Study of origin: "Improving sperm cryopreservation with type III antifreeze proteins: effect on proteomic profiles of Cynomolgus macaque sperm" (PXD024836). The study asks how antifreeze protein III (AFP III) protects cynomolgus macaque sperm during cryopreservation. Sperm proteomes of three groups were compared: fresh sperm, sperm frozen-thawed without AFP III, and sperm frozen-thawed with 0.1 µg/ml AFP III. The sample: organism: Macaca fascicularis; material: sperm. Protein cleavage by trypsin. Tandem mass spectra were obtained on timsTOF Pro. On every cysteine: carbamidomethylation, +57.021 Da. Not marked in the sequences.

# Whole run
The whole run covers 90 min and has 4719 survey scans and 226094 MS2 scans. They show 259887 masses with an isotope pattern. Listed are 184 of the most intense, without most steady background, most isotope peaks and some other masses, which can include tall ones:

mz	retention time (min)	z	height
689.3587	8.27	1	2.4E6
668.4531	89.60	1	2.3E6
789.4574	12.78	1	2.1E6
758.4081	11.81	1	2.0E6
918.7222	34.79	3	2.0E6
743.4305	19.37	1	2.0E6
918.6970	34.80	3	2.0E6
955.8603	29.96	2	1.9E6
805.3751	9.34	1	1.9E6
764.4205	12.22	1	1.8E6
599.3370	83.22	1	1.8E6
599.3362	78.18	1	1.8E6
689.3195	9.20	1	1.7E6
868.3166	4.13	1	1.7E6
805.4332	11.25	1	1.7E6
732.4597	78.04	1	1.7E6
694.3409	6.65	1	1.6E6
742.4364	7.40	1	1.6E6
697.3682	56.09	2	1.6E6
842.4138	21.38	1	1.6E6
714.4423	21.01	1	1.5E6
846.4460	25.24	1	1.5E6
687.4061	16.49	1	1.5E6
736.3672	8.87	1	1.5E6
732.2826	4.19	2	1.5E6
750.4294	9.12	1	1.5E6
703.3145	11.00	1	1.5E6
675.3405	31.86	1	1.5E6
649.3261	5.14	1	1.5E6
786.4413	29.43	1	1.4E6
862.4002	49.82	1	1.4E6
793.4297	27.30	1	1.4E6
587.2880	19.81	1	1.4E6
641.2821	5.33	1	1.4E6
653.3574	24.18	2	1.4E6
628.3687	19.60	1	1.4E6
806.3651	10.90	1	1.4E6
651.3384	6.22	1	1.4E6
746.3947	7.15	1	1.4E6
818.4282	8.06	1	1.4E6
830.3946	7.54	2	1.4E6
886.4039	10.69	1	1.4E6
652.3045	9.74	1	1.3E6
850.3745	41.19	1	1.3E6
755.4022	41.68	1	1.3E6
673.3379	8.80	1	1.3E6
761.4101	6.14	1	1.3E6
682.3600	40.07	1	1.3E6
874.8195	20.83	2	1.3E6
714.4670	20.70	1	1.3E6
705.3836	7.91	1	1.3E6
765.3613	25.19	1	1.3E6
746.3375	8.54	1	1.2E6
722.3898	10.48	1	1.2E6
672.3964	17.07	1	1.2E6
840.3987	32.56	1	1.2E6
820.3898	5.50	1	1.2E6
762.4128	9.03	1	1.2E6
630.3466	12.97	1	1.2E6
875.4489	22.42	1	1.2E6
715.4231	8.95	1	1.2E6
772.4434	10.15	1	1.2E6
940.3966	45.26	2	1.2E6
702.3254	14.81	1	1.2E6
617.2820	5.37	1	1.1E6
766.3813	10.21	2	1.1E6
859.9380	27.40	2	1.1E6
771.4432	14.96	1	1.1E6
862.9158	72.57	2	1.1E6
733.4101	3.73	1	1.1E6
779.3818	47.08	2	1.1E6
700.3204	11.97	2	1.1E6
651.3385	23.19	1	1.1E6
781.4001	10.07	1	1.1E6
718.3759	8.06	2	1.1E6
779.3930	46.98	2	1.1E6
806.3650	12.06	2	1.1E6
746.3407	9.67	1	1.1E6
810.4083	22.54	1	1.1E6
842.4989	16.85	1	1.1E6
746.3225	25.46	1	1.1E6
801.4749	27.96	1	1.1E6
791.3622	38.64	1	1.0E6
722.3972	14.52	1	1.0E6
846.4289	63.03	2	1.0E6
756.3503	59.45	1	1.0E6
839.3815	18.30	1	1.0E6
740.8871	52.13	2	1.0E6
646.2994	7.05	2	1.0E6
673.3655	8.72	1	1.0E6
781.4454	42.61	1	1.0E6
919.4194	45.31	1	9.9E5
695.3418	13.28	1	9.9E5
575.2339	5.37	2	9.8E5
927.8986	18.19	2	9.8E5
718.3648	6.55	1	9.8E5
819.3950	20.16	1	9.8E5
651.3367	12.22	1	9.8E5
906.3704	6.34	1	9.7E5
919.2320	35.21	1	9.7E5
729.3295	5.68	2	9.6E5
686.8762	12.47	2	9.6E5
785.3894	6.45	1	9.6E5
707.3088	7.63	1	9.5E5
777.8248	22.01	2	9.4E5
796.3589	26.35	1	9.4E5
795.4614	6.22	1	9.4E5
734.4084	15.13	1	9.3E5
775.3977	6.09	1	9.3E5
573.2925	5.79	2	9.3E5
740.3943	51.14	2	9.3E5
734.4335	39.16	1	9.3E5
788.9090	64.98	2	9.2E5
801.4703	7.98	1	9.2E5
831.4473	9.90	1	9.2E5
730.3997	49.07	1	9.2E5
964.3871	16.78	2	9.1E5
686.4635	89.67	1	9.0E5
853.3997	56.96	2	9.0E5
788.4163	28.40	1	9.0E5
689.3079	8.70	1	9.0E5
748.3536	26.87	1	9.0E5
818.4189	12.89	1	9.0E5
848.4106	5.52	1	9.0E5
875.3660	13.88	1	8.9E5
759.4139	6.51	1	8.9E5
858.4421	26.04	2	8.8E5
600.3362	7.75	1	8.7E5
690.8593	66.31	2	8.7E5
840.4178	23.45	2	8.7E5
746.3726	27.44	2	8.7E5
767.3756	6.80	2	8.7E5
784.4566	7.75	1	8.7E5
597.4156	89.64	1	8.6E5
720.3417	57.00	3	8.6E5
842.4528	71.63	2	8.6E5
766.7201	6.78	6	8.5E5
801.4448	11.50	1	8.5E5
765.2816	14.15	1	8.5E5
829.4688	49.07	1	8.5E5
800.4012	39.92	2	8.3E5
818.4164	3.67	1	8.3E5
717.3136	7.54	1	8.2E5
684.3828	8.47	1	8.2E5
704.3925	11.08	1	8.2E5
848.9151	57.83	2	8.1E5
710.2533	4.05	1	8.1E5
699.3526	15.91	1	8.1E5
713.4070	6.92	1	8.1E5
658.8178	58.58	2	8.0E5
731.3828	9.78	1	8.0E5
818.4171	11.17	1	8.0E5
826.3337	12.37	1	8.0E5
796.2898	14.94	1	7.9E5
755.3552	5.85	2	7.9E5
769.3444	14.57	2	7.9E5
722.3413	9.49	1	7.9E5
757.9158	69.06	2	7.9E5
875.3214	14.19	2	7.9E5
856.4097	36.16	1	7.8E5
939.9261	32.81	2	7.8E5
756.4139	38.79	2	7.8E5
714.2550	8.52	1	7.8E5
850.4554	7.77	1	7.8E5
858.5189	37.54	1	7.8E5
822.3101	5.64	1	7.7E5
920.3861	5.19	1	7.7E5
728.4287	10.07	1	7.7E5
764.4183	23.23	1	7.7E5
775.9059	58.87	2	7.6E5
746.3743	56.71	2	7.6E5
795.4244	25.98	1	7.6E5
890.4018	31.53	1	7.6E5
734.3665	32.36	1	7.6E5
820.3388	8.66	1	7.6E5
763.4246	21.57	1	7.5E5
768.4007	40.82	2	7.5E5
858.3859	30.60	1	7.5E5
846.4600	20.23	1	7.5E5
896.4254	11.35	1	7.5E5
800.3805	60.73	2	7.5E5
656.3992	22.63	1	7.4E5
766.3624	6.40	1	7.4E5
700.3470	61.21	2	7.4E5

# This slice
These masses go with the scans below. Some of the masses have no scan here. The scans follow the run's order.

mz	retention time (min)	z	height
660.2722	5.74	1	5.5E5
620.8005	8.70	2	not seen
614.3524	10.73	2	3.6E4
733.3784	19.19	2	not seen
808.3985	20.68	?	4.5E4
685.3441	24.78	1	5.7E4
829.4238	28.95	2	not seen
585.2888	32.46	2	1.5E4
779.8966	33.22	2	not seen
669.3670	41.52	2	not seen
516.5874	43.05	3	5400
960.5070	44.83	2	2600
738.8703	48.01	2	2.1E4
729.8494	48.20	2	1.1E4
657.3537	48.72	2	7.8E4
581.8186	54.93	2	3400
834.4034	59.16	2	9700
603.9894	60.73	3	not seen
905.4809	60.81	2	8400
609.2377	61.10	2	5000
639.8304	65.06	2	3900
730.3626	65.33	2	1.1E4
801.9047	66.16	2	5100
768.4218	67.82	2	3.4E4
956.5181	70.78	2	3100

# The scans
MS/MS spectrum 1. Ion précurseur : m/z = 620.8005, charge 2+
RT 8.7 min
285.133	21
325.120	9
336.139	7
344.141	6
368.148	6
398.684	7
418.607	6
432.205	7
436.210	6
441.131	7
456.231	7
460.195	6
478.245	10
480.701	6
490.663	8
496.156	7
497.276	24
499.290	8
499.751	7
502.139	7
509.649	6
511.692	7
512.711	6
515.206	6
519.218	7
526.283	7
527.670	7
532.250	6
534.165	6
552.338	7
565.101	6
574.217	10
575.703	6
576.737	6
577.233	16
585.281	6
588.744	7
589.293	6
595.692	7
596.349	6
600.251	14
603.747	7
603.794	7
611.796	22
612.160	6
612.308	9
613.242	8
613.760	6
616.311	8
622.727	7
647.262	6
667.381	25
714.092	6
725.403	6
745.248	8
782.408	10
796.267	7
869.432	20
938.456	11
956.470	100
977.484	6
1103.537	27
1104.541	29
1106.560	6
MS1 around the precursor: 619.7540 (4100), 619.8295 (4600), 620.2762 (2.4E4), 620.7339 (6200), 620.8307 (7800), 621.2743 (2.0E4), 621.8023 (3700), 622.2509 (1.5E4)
Suggested sequence: HFSSDAVPQPR, 0.99
Peak labels: b2 at 285.133 | y4 at 497.276 | b5 at 574.217 | y5 at 596.349 | prec-H2O 2+ at 611.796 | y6 at 667.381 | y7 at 782.408 | y8 at 869.432 | y9-H2O at 938.456 | y9 at 956.470 | y10 at 1103.537 | y10 13C at 1104.541

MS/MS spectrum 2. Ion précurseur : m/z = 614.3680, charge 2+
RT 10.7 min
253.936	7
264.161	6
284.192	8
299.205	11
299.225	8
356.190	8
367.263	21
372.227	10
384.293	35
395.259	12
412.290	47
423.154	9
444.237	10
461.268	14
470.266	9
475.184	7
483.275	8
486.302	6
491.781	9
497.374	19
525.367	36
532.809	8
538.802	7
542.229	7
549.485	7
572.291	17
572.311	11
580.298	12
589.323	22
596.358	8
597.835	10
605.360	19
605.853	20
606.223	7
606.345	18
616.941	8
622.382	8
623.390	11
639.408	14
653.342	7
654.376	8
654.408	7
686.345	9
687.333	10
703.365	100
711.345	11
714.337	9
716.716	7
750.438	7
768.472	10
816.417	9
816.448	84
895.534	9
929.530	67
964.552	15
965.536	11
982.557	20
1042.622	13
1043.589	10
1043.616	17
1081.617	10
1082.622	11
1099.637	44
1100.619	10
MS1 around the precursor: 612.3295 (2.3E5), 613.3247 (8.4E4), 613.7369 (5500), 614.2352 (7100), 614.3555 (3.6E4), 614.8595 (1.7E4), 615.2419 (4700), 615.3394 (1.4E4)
Suggested sequence: KGLLINQQSVK, 0.99
Peak labels: int. GLL at 284.192 | b3 at 299.205 | int. INQ at 356.190 | a4 at 384.293 | b4-NH3 at 395.259 | b4 at 412.290 | y4-NH3 at 444.237 | y4 at 461.268 | b9-NH3 2+ at 483.275 | b9 2+ at 491.781 | a5 at 497.374 | b5 at 525.367 | b10-NH3 2+ at 532.809 | y5-NH3 at 572.291 | y5 at 589.323 | prec-H2O 2+ at 605.360 | prec-NH3 2+ at 605.853 | b6-NH3 at 622.382 | b6 at 639.408 | y6-NH3 at 686.345 | y6 at 703.365 | b7-NH3 at 750.438 | y7 at 816.448 | b8 at 895.534 | y8 at 929.530 | b9-H2O at 964.552 | b9-NH3 at 965.536 | b9 at 982.557 | y9 at 1042.622 | b10 at 1081.617 | y10-NH3 at 1082.622 | y10 at 1099.637

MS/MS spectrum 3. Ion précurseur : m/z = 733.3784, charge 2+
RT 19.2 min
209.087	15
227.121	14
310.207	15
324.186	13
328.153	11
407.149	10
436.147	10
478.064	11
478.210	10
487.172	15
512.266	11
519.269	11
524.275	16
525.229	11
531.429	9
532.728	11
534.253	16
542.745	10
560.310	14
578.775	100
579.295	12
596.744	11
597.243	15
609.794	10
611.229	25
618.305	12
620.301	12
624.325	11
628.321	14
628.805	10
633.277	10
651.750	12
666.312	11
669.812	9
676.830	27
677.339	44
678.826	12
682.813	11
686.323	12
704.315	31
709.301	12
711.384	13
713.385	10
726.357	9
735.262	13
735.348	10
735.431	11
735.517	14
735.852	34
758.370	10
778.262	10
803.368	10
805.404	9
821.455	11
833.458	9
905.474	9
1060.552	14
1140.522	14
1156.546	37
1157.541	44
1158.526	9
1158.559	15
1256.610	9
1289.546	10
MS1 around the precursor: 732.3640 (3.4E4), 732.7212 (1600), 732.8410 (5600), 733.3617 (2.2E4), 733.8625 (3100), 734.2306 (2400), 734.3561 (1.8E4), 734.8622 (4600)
Suggested sequence: IPVPQQVAQDQDK, 0.90
Peak labels: b3 at 310.207 | int. QDQD at 487.172 | int. PQQVA at 524.275 | y10 2+ at 578.775 | y11 2+ at 628.321 | y5 at 633.277 | y12 2+ at 676.830 | y6 at 704.315 | y7 at 803.368 | y10 at 1156.546 | y10 13C at 1157.541

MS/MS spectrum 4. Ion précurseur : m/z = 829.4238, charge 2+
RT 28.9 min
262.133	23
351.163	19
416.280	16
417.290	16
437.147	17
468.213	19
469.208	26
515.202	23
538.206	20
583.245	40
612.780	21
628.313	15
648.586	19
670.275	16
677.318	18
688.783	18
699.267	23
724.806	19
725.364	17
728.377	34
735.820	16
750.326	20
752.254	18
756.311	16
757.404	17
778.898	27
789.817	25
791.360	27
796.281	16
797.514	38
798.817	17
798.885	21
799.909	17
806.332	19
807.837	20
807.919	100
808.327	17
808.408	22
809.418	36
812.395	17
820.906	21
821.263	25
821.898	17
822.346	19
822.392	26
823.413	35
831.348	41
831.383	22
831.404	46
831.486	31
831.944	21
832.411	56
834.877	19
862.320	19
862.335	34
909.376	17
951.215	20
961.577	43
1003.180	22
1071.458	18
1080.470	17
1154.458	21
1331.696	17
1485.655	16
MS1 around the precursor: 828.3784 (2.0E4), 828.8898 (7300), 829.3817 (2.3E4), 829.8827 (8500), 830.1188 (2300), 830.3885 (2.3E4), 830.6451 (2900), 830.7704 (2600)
Suggested sequence: TTHQDDYPIKGLVK[+43.0058], 0.65; TTHQDDYPIK[+43.0058]GLVK, 0.20
The site of the modification is ambiguous.
Peak labels (best match): b4 at 468.213 | b5 at 583.245 | y12 2+ at 728.377 | y13 2+ at 778.898 | y7 at 797.514 | prec-NH3 2+ at 820.906 | b9 at 1071.458

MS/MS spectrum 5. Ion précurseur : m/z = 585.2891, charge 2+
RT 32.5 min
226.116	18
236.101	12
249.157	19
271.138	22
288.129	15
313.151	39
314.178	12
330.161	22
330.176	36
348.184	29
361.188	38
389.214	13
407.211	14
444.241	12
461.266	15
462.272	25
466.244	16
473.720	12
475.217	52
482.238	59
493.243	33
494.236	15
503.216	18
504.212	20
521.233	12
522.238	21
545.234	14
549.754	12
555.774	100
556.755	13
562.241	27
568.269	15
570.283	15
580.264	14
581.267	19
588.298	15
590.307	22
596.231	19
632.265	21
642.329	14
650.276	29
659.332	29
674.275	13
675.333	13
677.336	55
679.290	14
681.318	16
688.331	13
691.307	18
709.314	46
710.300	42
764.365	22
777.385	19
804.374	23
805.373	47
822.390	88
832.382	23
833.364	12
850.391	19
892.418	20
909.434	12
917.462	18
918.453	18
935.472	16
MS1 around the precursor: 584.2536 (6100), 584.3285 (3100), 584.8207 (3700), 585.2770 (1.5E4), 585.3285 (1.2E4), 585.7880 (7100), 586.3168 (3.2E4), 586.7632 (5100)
Suggested sequence: SFLYS[-18.0106]ELSNK, 0.50
Peak labels: int. ELS at 330.161 | y6 2+ at 330.176 | y3 at 348.184 | y4-NH3 at 444.241 | y4 at 461.266 | int. LYS[-18.0106]E at 475.217 | b4-H2O at 493.243 | b5 at 580.264 | y5 at 590.307 | y6 at 659.332 | a6 at 681.318 | b6-H2O at 691.307 | b6 at 709.314 | y7-H2O at 804.374 | y7-NH3 at 805.373 | b7 at 822.390 | b8 at 909.434 | y8-H2O at 917.462 | y8-NH3 at 918.453 | y8 at 935.472

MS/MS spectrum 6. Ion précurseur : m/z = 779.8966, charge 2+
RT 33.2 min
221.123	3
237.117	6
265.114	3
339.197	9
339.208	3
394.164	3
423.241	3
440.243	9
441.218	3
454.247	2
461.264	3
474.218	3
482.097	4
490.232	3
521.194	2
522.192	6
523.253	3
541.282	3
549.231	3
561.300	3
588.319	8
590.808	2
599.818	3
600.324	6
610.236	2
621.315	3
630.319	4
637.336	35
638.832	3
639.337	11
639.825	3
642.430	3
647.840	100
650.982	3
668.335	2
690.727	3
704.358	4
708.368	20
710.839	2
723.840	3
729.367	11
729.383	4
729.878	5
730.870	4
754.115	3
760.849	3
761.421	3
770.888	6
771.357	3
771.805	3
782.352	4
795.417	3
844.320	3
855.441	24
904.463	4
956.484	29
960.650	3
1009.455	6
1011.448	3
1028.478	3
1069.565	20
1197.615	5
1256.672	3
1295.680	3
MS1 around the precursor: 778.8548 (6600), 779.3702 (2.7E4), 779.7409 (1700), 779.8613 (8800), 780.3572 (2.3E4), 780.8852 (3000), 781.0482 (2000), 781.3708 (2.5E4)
Suggested sequence: TYPQLTFAPVHER, 0.99
Peak labels: a2 at 237.117 | b2 at 265.114 | int. PQL at 339.197 | int. PQLT at 440.243 | y3 at 441.218 | b4 at 490.232 | y4-NH3 at 523.253 | y10-NH3 2+ at 590.808 | y5 at 637.336 | y11-H2O 2+ at 638.832 | y11-NH3 2+ at 639.337 | y11 2+ at 647.840 | b6 at 704.358 | y6 at 708.368 | y12 2+ at 729.383 | y12 2+ 13C at 729.878 | prec-H2O 2+ at 770.888 | y7 at 855.441 | b8-H2O at 904.463 | y8 at 956.484 | y9 at 1069.565 | y10 at 1197.615

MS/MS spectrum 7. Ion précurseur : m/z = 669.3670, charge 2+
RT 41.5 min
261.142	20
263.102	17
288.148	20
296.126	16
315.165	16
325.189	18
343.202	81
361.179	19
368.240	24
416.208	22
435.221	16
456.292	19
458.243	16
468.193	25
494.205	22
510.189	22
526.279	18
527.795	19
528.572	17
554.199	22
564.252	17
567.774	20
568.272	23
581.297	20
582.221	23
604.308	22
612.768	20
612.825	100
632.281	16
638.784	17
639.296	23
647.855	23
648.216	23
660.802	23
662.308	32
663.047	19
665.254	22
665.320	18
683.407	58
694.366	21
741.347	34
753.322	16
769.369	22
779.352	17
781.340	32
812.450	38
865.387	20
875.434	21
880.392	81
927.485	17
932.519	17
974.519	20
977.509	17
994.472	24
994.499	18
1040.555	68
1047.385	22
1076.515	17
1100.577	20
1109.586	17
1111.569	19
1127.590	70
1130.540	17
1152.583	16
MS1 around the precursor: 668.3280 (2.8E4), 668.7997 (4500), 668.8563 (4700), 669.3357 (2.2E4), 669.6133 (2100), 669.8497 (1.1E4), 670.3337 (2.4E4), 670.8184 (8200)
Suggested sequence: LPSLDEQVIPAR, 0.99
Peak labels: y3 at 343.202 | y4 at 456.292 | b5 at 526.279 | y11-NH3 2+ at 604.308 | y11 2+ at 612.825 | y6 at 683.407 | y7 at 812.450 | y8 at 927.485 | b9-H2O at 977.509 | y9 at 1040.555 | y10-H2O at 1109.586 | y10 at 1127.590

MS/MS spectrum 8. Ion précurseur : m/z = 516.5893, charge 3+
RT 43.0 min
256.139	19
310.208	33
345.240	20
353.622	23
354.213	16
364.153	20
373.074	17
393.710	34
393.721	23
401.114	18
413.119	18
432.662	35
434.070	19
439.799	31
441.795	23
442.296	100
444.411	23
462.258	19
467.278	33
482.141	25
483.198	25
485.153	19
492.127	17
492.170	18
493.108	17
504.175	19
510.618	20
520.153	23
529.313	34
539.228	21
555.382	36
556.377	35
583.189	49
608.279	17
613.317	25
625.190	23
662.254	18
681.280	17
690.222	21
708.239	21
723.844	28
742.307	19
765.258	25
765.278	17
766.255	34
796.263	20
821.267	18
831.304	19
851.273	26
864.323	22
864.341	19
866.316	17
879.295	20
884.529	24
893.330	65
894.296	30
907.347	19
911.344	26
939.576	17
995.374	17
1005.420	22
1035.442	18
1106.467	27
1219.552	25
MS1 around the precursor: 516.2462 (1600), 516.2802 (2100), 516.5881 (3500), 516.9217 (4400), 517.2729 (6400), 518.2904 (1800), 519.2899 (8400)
Suggested sequence: unassigned

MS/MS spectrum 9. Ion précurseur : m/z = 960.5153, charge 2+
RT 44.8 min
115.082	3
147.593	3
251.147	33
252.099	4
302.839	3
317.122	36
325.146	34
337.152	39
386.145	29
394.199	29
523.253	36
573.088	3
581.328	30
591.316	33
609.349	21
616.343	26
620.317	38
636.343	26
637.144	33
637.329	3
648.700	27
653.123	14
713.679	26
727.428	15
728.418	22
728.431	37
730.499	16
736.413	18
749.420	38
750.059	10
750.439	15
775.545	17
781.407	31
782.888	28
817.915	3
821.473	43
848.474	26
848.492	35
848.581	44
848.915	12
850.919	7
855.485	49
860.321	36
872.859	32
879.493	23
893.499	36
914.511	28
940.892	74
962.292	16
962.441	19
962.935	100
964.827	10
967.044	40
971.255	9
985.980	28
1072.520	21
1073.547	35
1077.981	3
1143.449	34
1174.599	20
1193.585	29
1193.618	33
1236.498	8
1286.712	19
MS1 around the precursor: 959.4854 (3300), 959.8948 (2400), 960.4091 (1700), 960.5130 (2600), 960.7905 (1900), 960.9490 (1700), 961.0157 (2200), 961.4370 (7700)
Suggested sequence: HLSNALLVCGQPQELLK, 0.90
Peak labels: b2 at 251.147 | b5 at 523.253 | b6 at 636.343 | y6 at 727.428 | b7 at 749.420 | b8 at 848.492 | y7 at 855.485 | y9 at 1072.520 | b11 at 1193.618

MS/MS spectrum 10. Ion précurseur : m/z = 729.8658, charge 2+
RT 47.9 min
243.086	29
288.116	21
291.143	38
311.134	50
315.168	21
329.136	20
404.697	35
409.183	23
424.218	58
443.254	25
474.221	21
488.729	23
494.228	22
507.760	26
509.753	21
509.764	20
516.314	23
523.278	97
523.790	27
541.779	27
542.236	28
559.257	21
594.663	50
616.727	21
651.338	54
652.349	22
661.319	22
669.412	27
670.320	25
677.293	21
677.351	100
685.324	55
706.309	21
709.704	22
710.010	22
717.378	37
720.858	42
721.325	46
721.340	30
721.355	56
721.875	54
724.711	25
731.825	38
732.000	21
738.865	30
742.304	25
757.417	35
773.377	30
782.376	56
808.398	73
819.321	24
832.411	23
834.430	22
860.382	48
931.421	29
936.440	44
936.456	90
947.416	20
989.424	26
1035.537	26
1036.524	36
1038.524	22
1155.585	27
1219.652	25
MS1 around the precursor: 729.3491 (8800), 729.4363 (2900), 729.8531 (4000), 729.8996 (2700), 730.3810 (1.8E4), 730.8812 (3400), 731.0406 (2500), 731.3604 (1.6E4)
Suggested sequence: QE[-18.0106]ALVQMPYLER, 0.85
Peak labels: b3 at 311.134 | y6 2+ at 404.697 | b4 at 424.218 | y8-NH3 2+ at 509.753 | b5 at 523.278 | b6 at 651.338 | y5 at 677.351 | prec-H2O 2+ at 720.858 | prec-NH3 2+ at 721.355 | b7 at 782.376 | y6 at 808.398 | y7 at 936.456 | y8 at 1035.537 | b10 at 1155.585 | y10 at 1219.652

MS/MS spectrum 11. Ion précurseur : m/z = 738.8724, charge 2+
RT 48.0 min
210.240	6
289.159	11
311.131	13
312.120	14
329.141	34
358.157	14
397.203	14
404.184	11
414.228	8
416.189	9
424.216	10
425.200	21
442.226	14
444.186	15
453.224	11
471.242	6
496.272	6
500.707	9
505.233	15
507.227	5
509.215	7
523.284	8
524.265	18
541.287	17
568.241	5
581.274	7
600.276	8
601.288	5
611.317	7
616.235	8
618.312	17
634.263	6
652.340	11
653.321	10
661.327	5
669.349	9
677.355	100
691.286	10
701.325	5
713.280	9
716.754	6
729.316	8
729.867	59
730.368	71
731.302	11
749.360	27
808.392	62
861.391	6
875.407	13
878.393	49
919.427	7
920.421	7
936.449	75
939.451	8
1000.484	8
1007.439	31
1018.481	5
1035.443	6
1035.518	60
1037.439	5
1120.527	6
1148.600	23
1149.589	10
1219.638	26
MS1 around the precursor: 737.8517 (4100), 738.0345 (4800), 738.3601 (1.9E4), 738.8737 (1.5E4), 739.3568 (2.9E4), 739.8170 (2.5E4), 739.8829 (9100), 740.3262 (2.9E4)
Compared with scan 10, this peptide measures about 18.01 Da heavier. Shared peaks include scan 10's y5, y6, y7, y8 and y10. Shifted by that mass: that scan's b3 to 329.141, b4 to 442.226, b5 to 541.287, b6 to 669.349.
Suggested sequence: QEALVQMPYLER, 0.99
Peak labels: b3-H2O at 311.131 | b3 at 329.141 | a4 at 414.228 | b4-H2O at 424.216 | b4-NH3 at 425.200 | b4 at 442.226 | b5-H2O at 523.284 | b5-NH3 at 524.265 | b5 at 541.287 | b6 at 669.349 | y5 at 677.355 | prec-H2O 2+ at 729.867 | prec-H2O 2+ 13C at 730.368 | y6 at 808.392 | y7-NH3 at 919.427 | y7 at 936.449 | y8 at 1035.518 | y9 at 1148.600 | y10 at 1219.638

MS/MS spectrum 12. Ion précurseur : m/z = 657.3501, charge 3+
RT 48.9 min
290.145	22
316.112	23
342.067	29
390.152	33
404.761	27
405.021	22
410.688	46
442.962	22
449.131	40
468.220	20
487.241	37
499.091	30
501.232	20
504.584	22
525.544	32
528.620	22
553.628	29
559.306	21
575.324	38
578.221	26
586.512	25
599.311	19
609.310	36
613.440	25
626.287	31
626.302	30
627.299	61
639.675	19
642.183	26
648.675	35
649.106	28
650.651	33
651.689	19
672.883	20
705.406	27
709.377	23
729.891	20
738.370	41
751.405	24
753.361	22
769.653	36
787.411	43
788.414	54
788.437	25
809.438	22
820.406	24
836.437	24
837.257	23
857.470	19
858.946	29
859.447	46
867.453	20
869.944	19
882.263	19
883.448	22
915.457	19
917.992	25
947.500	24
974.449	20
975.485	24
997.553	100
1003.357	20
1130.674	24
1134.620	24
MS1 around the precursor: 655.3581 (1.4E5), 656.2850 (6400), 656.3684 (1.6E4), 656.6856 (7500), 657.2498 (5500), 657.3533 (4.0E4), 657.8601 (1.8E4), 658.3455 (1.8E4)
Suggested sequence: HVQFNPIHPIIIVGDDR, 0.30
Peak labels: y2 at 290.145 | y10-NH3 2+ at 559.306 | b5 at 626.302 | y12 2+ at 672.883 | b12 2+ at 705.406 | b7 at 836.437 | y15-NH3 2+ at 858.946 | y15-NH3 2+ 13C at 859.447 | y9 at 997.553 | y10 at 1134.620

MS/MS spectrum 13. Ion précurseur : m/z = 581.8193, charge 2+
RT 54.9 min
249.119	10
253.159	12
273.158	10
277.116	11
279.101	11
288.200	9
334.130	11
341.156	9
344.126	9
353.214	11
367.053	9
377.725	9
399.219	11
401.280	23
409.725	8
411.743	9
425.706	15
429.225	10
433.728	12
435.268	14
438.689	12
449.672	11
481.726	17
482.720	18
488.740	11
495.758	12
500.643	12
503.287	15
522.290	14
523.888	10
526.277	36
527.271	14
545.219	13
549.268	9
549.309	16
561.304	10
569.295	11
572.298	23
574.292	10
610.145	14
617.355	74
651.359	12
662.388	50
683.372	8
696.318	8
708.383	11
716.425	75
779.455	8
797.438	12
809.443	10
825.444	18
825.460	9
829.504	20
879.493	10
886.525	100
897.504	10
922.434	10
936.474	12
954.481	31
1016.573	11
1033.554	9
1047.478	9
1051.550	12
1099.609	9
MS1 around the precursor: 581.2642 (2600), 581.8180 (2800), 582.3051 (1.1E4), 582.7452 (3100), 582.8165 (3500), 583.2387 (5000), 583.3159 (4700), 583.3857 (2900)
Suggested sequence: FEGIVTDLIR, 0.99
Peak labels: a2 at 249.119 | b2 at 277.116 | y2 at 288.200 | int. EGIV at 399.219 | y3 at 401.280 | y5 at 617.355 | y6 at 716.425 | y7 at 829.504 | y8 at 886.525

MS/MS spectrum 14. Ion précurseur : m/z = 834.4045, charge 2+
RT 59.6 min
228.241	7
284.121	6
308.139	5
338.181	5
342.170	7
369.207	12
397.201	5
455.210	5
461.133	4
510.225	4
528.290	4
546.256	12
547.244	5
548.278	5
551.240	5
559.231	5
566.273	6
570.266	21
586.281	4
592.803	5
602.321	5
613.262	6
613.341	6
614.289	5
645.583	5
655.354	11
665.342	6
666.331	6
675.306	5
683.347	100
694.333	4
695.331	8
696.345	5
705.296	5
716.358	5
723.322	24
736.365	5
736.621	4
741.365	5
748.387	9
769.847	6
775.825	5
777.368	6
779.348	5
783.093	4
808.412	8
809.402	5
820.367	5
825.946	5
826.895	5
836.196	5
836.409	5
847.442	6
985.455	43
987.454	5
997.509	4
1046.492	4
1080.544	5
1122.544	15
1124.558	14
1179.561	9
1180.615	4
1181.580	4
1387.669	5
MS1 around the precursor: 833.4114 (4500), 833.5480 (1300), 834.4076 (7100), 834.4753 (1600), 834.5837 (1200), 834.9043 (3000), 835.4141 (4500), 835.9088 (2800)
Suggested sequence: HTVTMIPGDGIGPELM, 0.85
Peak labels: int. GPE at 284.121 | b3 at 338.181 | int. IGPE at 397.201 | y5 at 546.256 | b5 at 570.266 | a6 at 655.354 | b6-H2O at 665.342 | b6 at 683.347 | b14-H2O 2+ at 694.333 | y7 at 716.358 | y10 at 985.455 | y11-H2O at 1080.544 | b11 at 1122.544 | b12 at 1179.561 | b14-H2O at 1387.669

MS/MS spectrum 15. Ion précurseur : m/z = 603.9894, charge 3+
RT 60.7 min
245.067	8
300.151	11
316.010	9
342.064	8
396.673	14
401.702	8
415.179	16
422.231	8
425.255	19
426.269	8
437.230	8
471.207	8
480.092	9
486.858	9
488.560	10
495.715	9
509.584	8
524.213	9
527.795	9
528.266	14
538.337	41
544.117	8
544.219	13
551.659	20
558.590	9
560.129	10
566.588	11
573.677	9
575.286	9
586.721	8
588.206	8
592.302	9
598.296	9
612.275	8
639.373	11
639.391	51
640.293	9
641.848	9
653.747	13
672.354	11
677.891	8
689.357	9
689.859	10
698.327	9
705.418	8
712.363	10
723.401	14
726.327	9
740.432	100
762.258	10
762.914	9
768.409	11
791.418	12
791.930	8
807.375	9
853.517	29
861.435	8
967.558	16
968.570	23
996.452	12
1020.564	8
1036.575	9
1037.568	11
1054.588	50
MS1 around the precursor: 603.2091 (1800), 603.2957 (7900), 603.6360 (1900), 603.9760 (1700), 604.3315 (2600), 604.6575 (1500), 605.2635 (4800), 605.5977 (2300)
Suggested sequence: VEGLEDLSNLTTLHLR, 0.99
Peak labels: int. EGL at 300.151 | int. GLED at 415.179 | y3 at 425.255 | y9 2+ at 527.795 | b5 at 528.266 | y4 at 538.337 | y5 at 639.391 | y11 2+ at 641.848 | y6-NH3 at 723.401 | y6 at 740.432 | y13 2+ at 762.914 | y14 2+ at 791.418 | y7 at 853.517 | y8 at 967.558 | y9-H2O at 1036.575 | y9-NH3 at 1037.568 | y9 at 1054.588

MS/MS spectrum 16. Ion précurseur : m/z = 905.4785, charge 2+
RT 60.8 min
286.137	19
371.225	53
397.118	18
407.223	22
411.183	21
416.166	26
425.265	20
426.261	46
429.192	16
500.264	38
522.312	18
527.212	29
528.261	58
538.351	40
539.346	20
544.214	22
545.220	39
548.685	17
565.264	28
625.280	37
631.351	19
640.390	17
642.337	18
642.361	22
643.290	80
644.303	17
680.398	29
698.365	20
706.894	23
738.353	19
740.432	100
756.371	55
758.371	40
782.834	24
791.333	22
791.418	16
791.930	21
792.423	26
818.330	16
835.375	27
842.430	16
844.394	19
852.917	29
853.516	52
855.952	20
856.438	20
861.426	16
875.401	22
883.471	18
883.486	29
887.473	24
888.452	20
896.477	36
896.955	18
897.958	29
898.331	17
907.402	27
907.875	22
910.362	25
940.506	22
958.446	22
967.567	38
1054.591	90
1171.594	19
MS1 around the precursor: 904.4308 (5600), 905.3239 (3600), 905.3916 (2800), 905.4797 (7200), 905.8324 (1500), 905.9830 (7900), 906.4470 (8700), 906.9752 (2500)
Same neutral mass as scan 15, in a different charge state and at about the same time. The peaks in common include that scan's b5, y3, y6, y7, y8, y9 and y14 2+.
Suggested sequence: VEGLEDLSNLTTLHLR, 0.99
Peak labels: b3 at 286.137 | y3 at 425.265 | int. EGLE at 429.192 | a5 at 500.264 | b5 at 528.261 | y4 at 538.351 | b6-H2O at 625.280 | b6 at 643.290 | b7-H2O at 738.353 | y6 at 740.432 | b7 at 756.371 | y14 2+ at 791.418 | y7 at 853.516 | y15 2+ at 855.952 | prec-H2O 2+ at 896.477 | prec-NH3 2+ at 896.955 | y8 at 967.567 | y9 at 1054.591 | b11 at 1171.594

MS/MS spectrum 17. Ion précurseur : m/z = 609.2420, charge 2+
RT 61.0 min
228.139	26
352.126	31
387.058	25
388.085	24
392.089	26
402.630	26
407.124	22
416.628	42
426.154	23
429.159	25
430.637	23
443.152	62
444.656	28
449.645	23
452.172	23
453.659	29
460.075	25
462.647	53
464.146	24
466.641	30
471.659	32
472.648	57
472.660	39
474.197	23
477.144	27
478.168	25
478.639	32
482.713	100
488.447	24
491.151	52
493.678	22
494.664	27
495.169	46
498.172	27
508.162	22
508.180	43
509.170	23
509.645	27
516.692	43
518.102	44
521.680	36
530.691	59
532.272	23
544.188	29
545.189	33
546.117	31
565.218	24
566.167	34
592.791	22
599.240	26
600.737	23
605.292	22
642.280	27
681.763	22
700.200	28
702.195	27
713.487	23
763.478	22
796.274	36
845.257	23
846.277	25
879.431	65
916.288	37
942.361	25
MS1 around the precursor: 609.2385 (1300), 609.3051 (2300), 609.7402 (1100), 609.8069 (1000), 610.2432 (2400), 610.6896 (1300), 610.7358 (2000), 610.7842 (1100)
Suggested sequence: unidentified

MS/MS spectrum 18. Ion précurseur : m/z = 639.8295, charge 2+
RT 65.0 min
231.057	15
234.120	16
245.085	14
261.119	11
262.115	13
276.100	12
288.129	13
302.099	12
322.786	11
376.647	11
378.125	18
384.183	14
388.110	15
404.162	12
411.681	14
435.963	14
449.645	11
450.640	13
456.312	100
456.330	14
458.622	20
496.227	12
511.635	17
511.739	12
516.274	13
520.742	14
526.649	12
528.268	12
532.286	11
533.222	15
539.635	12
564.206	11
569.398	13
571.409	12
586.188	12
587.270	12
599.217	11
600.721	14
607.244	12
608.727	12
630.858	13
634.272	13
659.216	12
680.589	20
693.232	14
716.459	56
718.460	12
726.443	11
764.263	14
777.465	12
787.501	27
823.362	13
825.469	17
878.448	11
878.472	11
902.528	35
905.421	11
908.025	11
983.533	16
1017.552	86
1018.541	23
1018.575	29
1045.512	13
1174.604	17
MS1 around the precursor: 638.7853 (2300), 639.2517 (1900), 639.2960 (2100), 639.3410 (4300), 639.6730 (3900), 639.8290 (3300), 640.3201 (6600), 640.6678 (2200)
Suggested sequence: NFDDAFLPVLK, 0.99
Peak labels: a2 at 234.120 | b2 at 262.115 | int. FDD at 378.125 | y4 at 456.312 | y5 at 569.398 | y6 at 716.459 | y7 at 787.501 | b7 at 823.362 | y8 at 902.528 | y9 at 1017.552

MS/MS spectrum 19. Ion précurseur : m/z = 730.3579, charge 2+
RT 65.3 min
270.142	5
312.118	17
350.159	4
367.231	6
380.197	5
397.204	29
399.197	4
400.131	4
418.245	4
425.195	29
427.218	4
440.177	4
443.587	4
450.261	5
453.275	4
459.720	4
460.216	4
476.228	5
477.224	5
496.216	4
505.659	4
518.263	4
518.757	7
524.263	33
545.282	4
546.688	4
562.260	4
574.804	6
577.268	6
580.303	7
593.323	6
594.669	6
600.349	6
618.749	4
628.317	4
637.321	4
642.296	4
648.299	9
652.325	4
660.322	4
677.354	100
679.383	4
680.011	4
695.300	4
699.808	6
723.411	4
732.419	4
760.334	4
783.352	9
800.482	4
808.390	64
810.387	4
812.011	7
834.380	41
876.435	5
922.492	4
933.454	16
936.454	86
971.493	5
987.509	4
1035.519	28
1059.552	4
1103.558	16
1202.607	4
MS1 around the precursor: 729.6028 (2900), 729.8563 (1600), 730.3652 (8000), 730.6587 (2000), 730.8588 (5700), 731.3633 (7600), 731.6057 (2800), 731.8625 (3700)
Against scan 11, the neutral mass is about 17.03 Da lighter. Shared peaks include that scan's y5, y6, y7 and y8. Moved by the same mass: that scan's b3 to 312.118, b4 to 425.195, b5 to 524.263, b6 to 652.325.
Suggested sequence: [-17.0265]-QEALVQMPYLER, 0.99
Peak labels: b3 at 312.118 | a4 at 397.204 | b4 at 425.195 | y7-H2O 2+ at 459.720 | y7-NH3 2+ at 460.216 | y8 2+ at 518.263 | b5 at 524.263 | y9 2+ at 574.804 | y4 at 580.303 | b6 at 652.325 | y5-NH3 at 660.322 | y5 at 677.354 | b7 at 783.352 | y6 at 808.390 | y7 at 936.454 | y8 at 1035.519 | y10-NH3 at 1202.607

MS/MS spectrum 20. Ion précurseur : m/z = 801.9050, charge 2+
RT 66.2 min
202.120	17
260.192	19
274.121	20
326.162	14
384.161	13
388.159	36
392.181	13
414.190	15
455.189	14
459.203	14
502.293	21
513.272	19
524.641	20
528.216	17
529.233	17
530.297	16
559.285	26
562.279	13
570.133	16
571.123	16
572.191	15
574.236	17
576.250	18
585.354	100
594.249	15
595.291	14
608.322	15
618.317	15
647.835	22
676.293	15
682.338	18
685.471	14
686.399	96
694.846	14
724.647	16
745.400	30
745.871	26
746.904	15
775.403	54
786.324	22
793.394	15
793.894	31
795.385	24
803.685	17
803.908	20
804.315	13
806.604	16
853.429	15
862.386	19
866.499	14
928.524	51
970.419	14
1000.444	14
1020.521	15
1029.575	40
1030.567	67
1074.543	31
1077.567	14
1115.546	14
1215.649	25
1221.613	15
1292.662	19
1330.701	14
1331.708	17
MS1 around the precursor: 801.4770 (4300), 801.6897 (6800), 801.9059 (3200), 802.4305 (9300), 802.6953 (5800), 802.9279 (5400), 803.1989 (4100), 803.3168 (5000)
Suggested sequence: LCNWTELTPEVLK, 0.99
Peak labels: y2 at 260.192 | b2 at 274.121 | b3 at 388.159 | b4 at 574.236 | y5 at 585.354 | y10 2+ at 608.322 | y6 at 686.399 | b6-H2O at 786.324 | prec-NH3 2+ at 793.394 | b6 at 804.315 | y8 at 928.524 | b8-H2O at 1000.444 | y9 at 1029.575 | y10 at 1215.649

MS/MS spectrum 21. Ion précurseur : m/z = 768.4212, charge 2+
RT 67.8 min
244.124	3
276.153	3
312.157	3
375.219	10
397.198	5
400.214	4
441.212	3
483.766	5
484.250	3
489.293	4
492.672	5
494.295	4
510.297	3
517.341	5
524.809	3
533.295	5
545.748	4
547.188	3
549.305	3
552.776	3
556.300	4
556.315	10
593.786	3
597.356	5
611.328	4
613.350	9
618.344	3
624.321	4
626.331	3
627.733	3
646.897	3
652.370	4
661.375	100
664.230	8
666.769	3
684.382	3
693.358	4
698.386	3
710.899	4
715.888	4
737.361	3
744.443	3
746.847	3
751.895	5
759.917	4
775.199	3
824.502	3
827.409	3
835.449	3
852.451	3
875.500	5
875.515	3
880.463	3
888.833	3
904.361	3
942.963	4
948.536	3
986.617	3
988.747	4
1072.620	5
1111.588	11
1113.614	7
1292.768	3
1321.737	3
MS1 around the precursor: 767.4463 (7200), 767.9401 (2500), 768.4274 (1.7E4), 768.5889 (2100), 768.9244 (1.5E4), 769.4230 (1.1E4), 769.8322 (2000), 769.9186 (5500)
Suggested sequence: unidentified

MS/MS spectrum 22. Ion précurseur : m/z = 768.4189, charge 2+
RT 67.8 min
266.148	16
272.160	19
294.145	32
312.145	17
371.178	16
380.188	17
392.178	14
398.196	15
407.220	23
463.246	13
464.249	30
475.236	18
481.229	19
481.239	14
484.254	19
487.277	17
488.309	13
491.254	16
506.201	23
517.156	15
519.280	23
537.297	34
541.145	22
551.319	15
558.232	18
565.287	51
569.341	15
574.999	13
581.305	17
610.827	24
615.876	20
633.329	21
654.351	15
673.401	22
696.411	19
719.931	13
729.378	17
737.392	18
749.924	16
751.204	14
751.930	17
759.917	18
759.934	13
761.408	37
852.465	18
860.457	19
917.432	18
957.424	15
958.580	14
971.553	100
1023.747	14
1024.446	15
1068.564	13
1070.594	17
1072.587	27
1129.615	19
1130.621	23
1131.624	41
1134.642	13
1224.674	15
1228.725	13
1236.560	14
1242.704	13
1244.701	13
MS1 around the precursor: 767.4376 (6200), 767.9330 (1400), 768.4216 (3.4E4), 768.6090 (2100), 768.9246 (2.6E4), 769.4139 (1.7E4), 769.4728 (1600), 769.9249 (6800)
Suggested sequence: D[-18.0106]VPLGTPLCIIVEK, 0.85
Peak labels: a3 at 266.148 | int. LGT at 272.160 | b3 at 294.145 | b4 at 407.220 | b5 at 464.249 | int. PLCI at 484.254 | y4 at 488.309 | a6 at 537.297 | b6 at 565.287 | int. PLCIIV at 696.411 | y13 2+ at 719.931 | prec-NH3 2+ at 759.917 | y6 at 761.408 | b9-H2O at 917.432 | y8 at 971.553 | y9 at 1072.587 | y10 at 1129.615 | y10 13C at 1130.621 | y11-H2O at 1224.674 | y11 at 1242.704

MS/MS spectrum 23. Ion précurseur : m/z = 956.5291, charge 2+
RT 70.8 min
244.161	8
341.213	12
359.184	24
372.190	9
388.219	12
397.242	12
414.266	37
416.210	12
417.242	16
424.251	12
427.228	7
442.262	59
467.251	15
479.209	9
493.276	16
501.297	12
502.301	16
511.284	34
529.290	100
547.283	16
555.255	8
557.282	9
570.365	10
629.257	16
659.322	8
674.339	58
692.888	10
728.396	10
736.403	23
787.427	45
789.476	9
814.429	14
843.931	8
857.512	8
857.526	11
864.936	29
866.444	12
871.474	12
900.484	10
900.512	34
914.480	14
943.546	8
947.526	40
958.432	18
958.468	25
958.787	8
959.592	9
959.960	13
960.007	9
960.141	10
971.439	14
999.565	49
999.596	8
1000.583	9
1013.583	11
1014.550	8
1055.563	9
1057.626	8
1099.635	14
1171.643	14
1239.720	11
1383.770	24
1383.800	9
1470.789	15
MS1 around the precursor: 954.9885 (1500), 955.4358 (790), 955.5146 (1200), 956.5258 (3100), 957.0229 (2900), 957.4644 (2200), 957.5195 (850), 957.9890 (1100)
Suggested sequence: LGTGLSPTSVVLLQELER, 0.50; LGTGISPTSVVLLQELER, 0.50
Leucine and isoleucine cannot be told apart here.
Peak labels (best match): a3 at 244.161 | a5 at 414.266 | y3 at 417.242 | b5-H2O at 424.251 | b5 at 442.262 | a6 at 501.297 | b6-H2O at 511.284 | b6 at 529.290 | y5 at 674.339 | y6 at 787.427 | b9 at 814.429 | y16 2+ at 871.474 | y7 at 900.512 | prec-H2O 2+ at 947.526 | y8 at 999.596 | y12 at 1383.770 | y13 at 1470.789

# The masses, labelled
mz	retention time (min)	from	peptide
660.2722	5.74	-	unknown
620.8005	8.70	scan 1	HFSSDAVPQPR
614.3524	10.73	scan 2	KGLLINQQSVK
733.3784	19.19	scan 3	IPVPQQVAQDQDK
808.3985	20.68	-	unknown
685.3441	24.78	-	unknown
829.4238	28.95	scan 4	TTHQDDYPIKGLVK[+43.0058] (site uncertain)
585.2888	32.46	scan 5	SFLYS[-18.0106]ELSNK (only a guess)
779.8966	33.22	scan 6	TYPQLTFAPVHER
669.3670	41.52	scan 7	LPSLDEQVIPAR
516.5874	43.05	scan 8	unknown
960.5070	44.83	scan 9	HLSNALLVCGQPQELLK
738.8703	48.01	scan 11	QEALVQMPYLER
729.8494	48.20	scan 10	QE[-18.0106]ALVQMPYLER
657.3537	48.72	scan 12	HVQFNPIHPIIIVGDDR (only a guess)
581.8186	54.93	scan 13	FEGIVTDLIR
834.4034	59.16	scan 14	HTVTMIPGDGIGPELM
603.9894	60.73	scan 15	VEGLEDLSNLTTLHLR
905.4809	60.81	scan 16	VEGLEDLSNLTTLHLR
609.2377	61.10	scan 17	unknown
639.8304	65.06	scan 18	NFDDAFLPVLK
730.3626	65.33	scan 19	[-17.0265]-QEALVQMPYLER
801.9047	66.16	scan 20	LCNWTELTPEVLK
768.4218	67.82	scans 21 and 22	D[-18.0106]VPLGTPLCIIVEK
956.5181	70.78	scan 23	LGTGLSPTSVVLLQELER (I or L uncertain)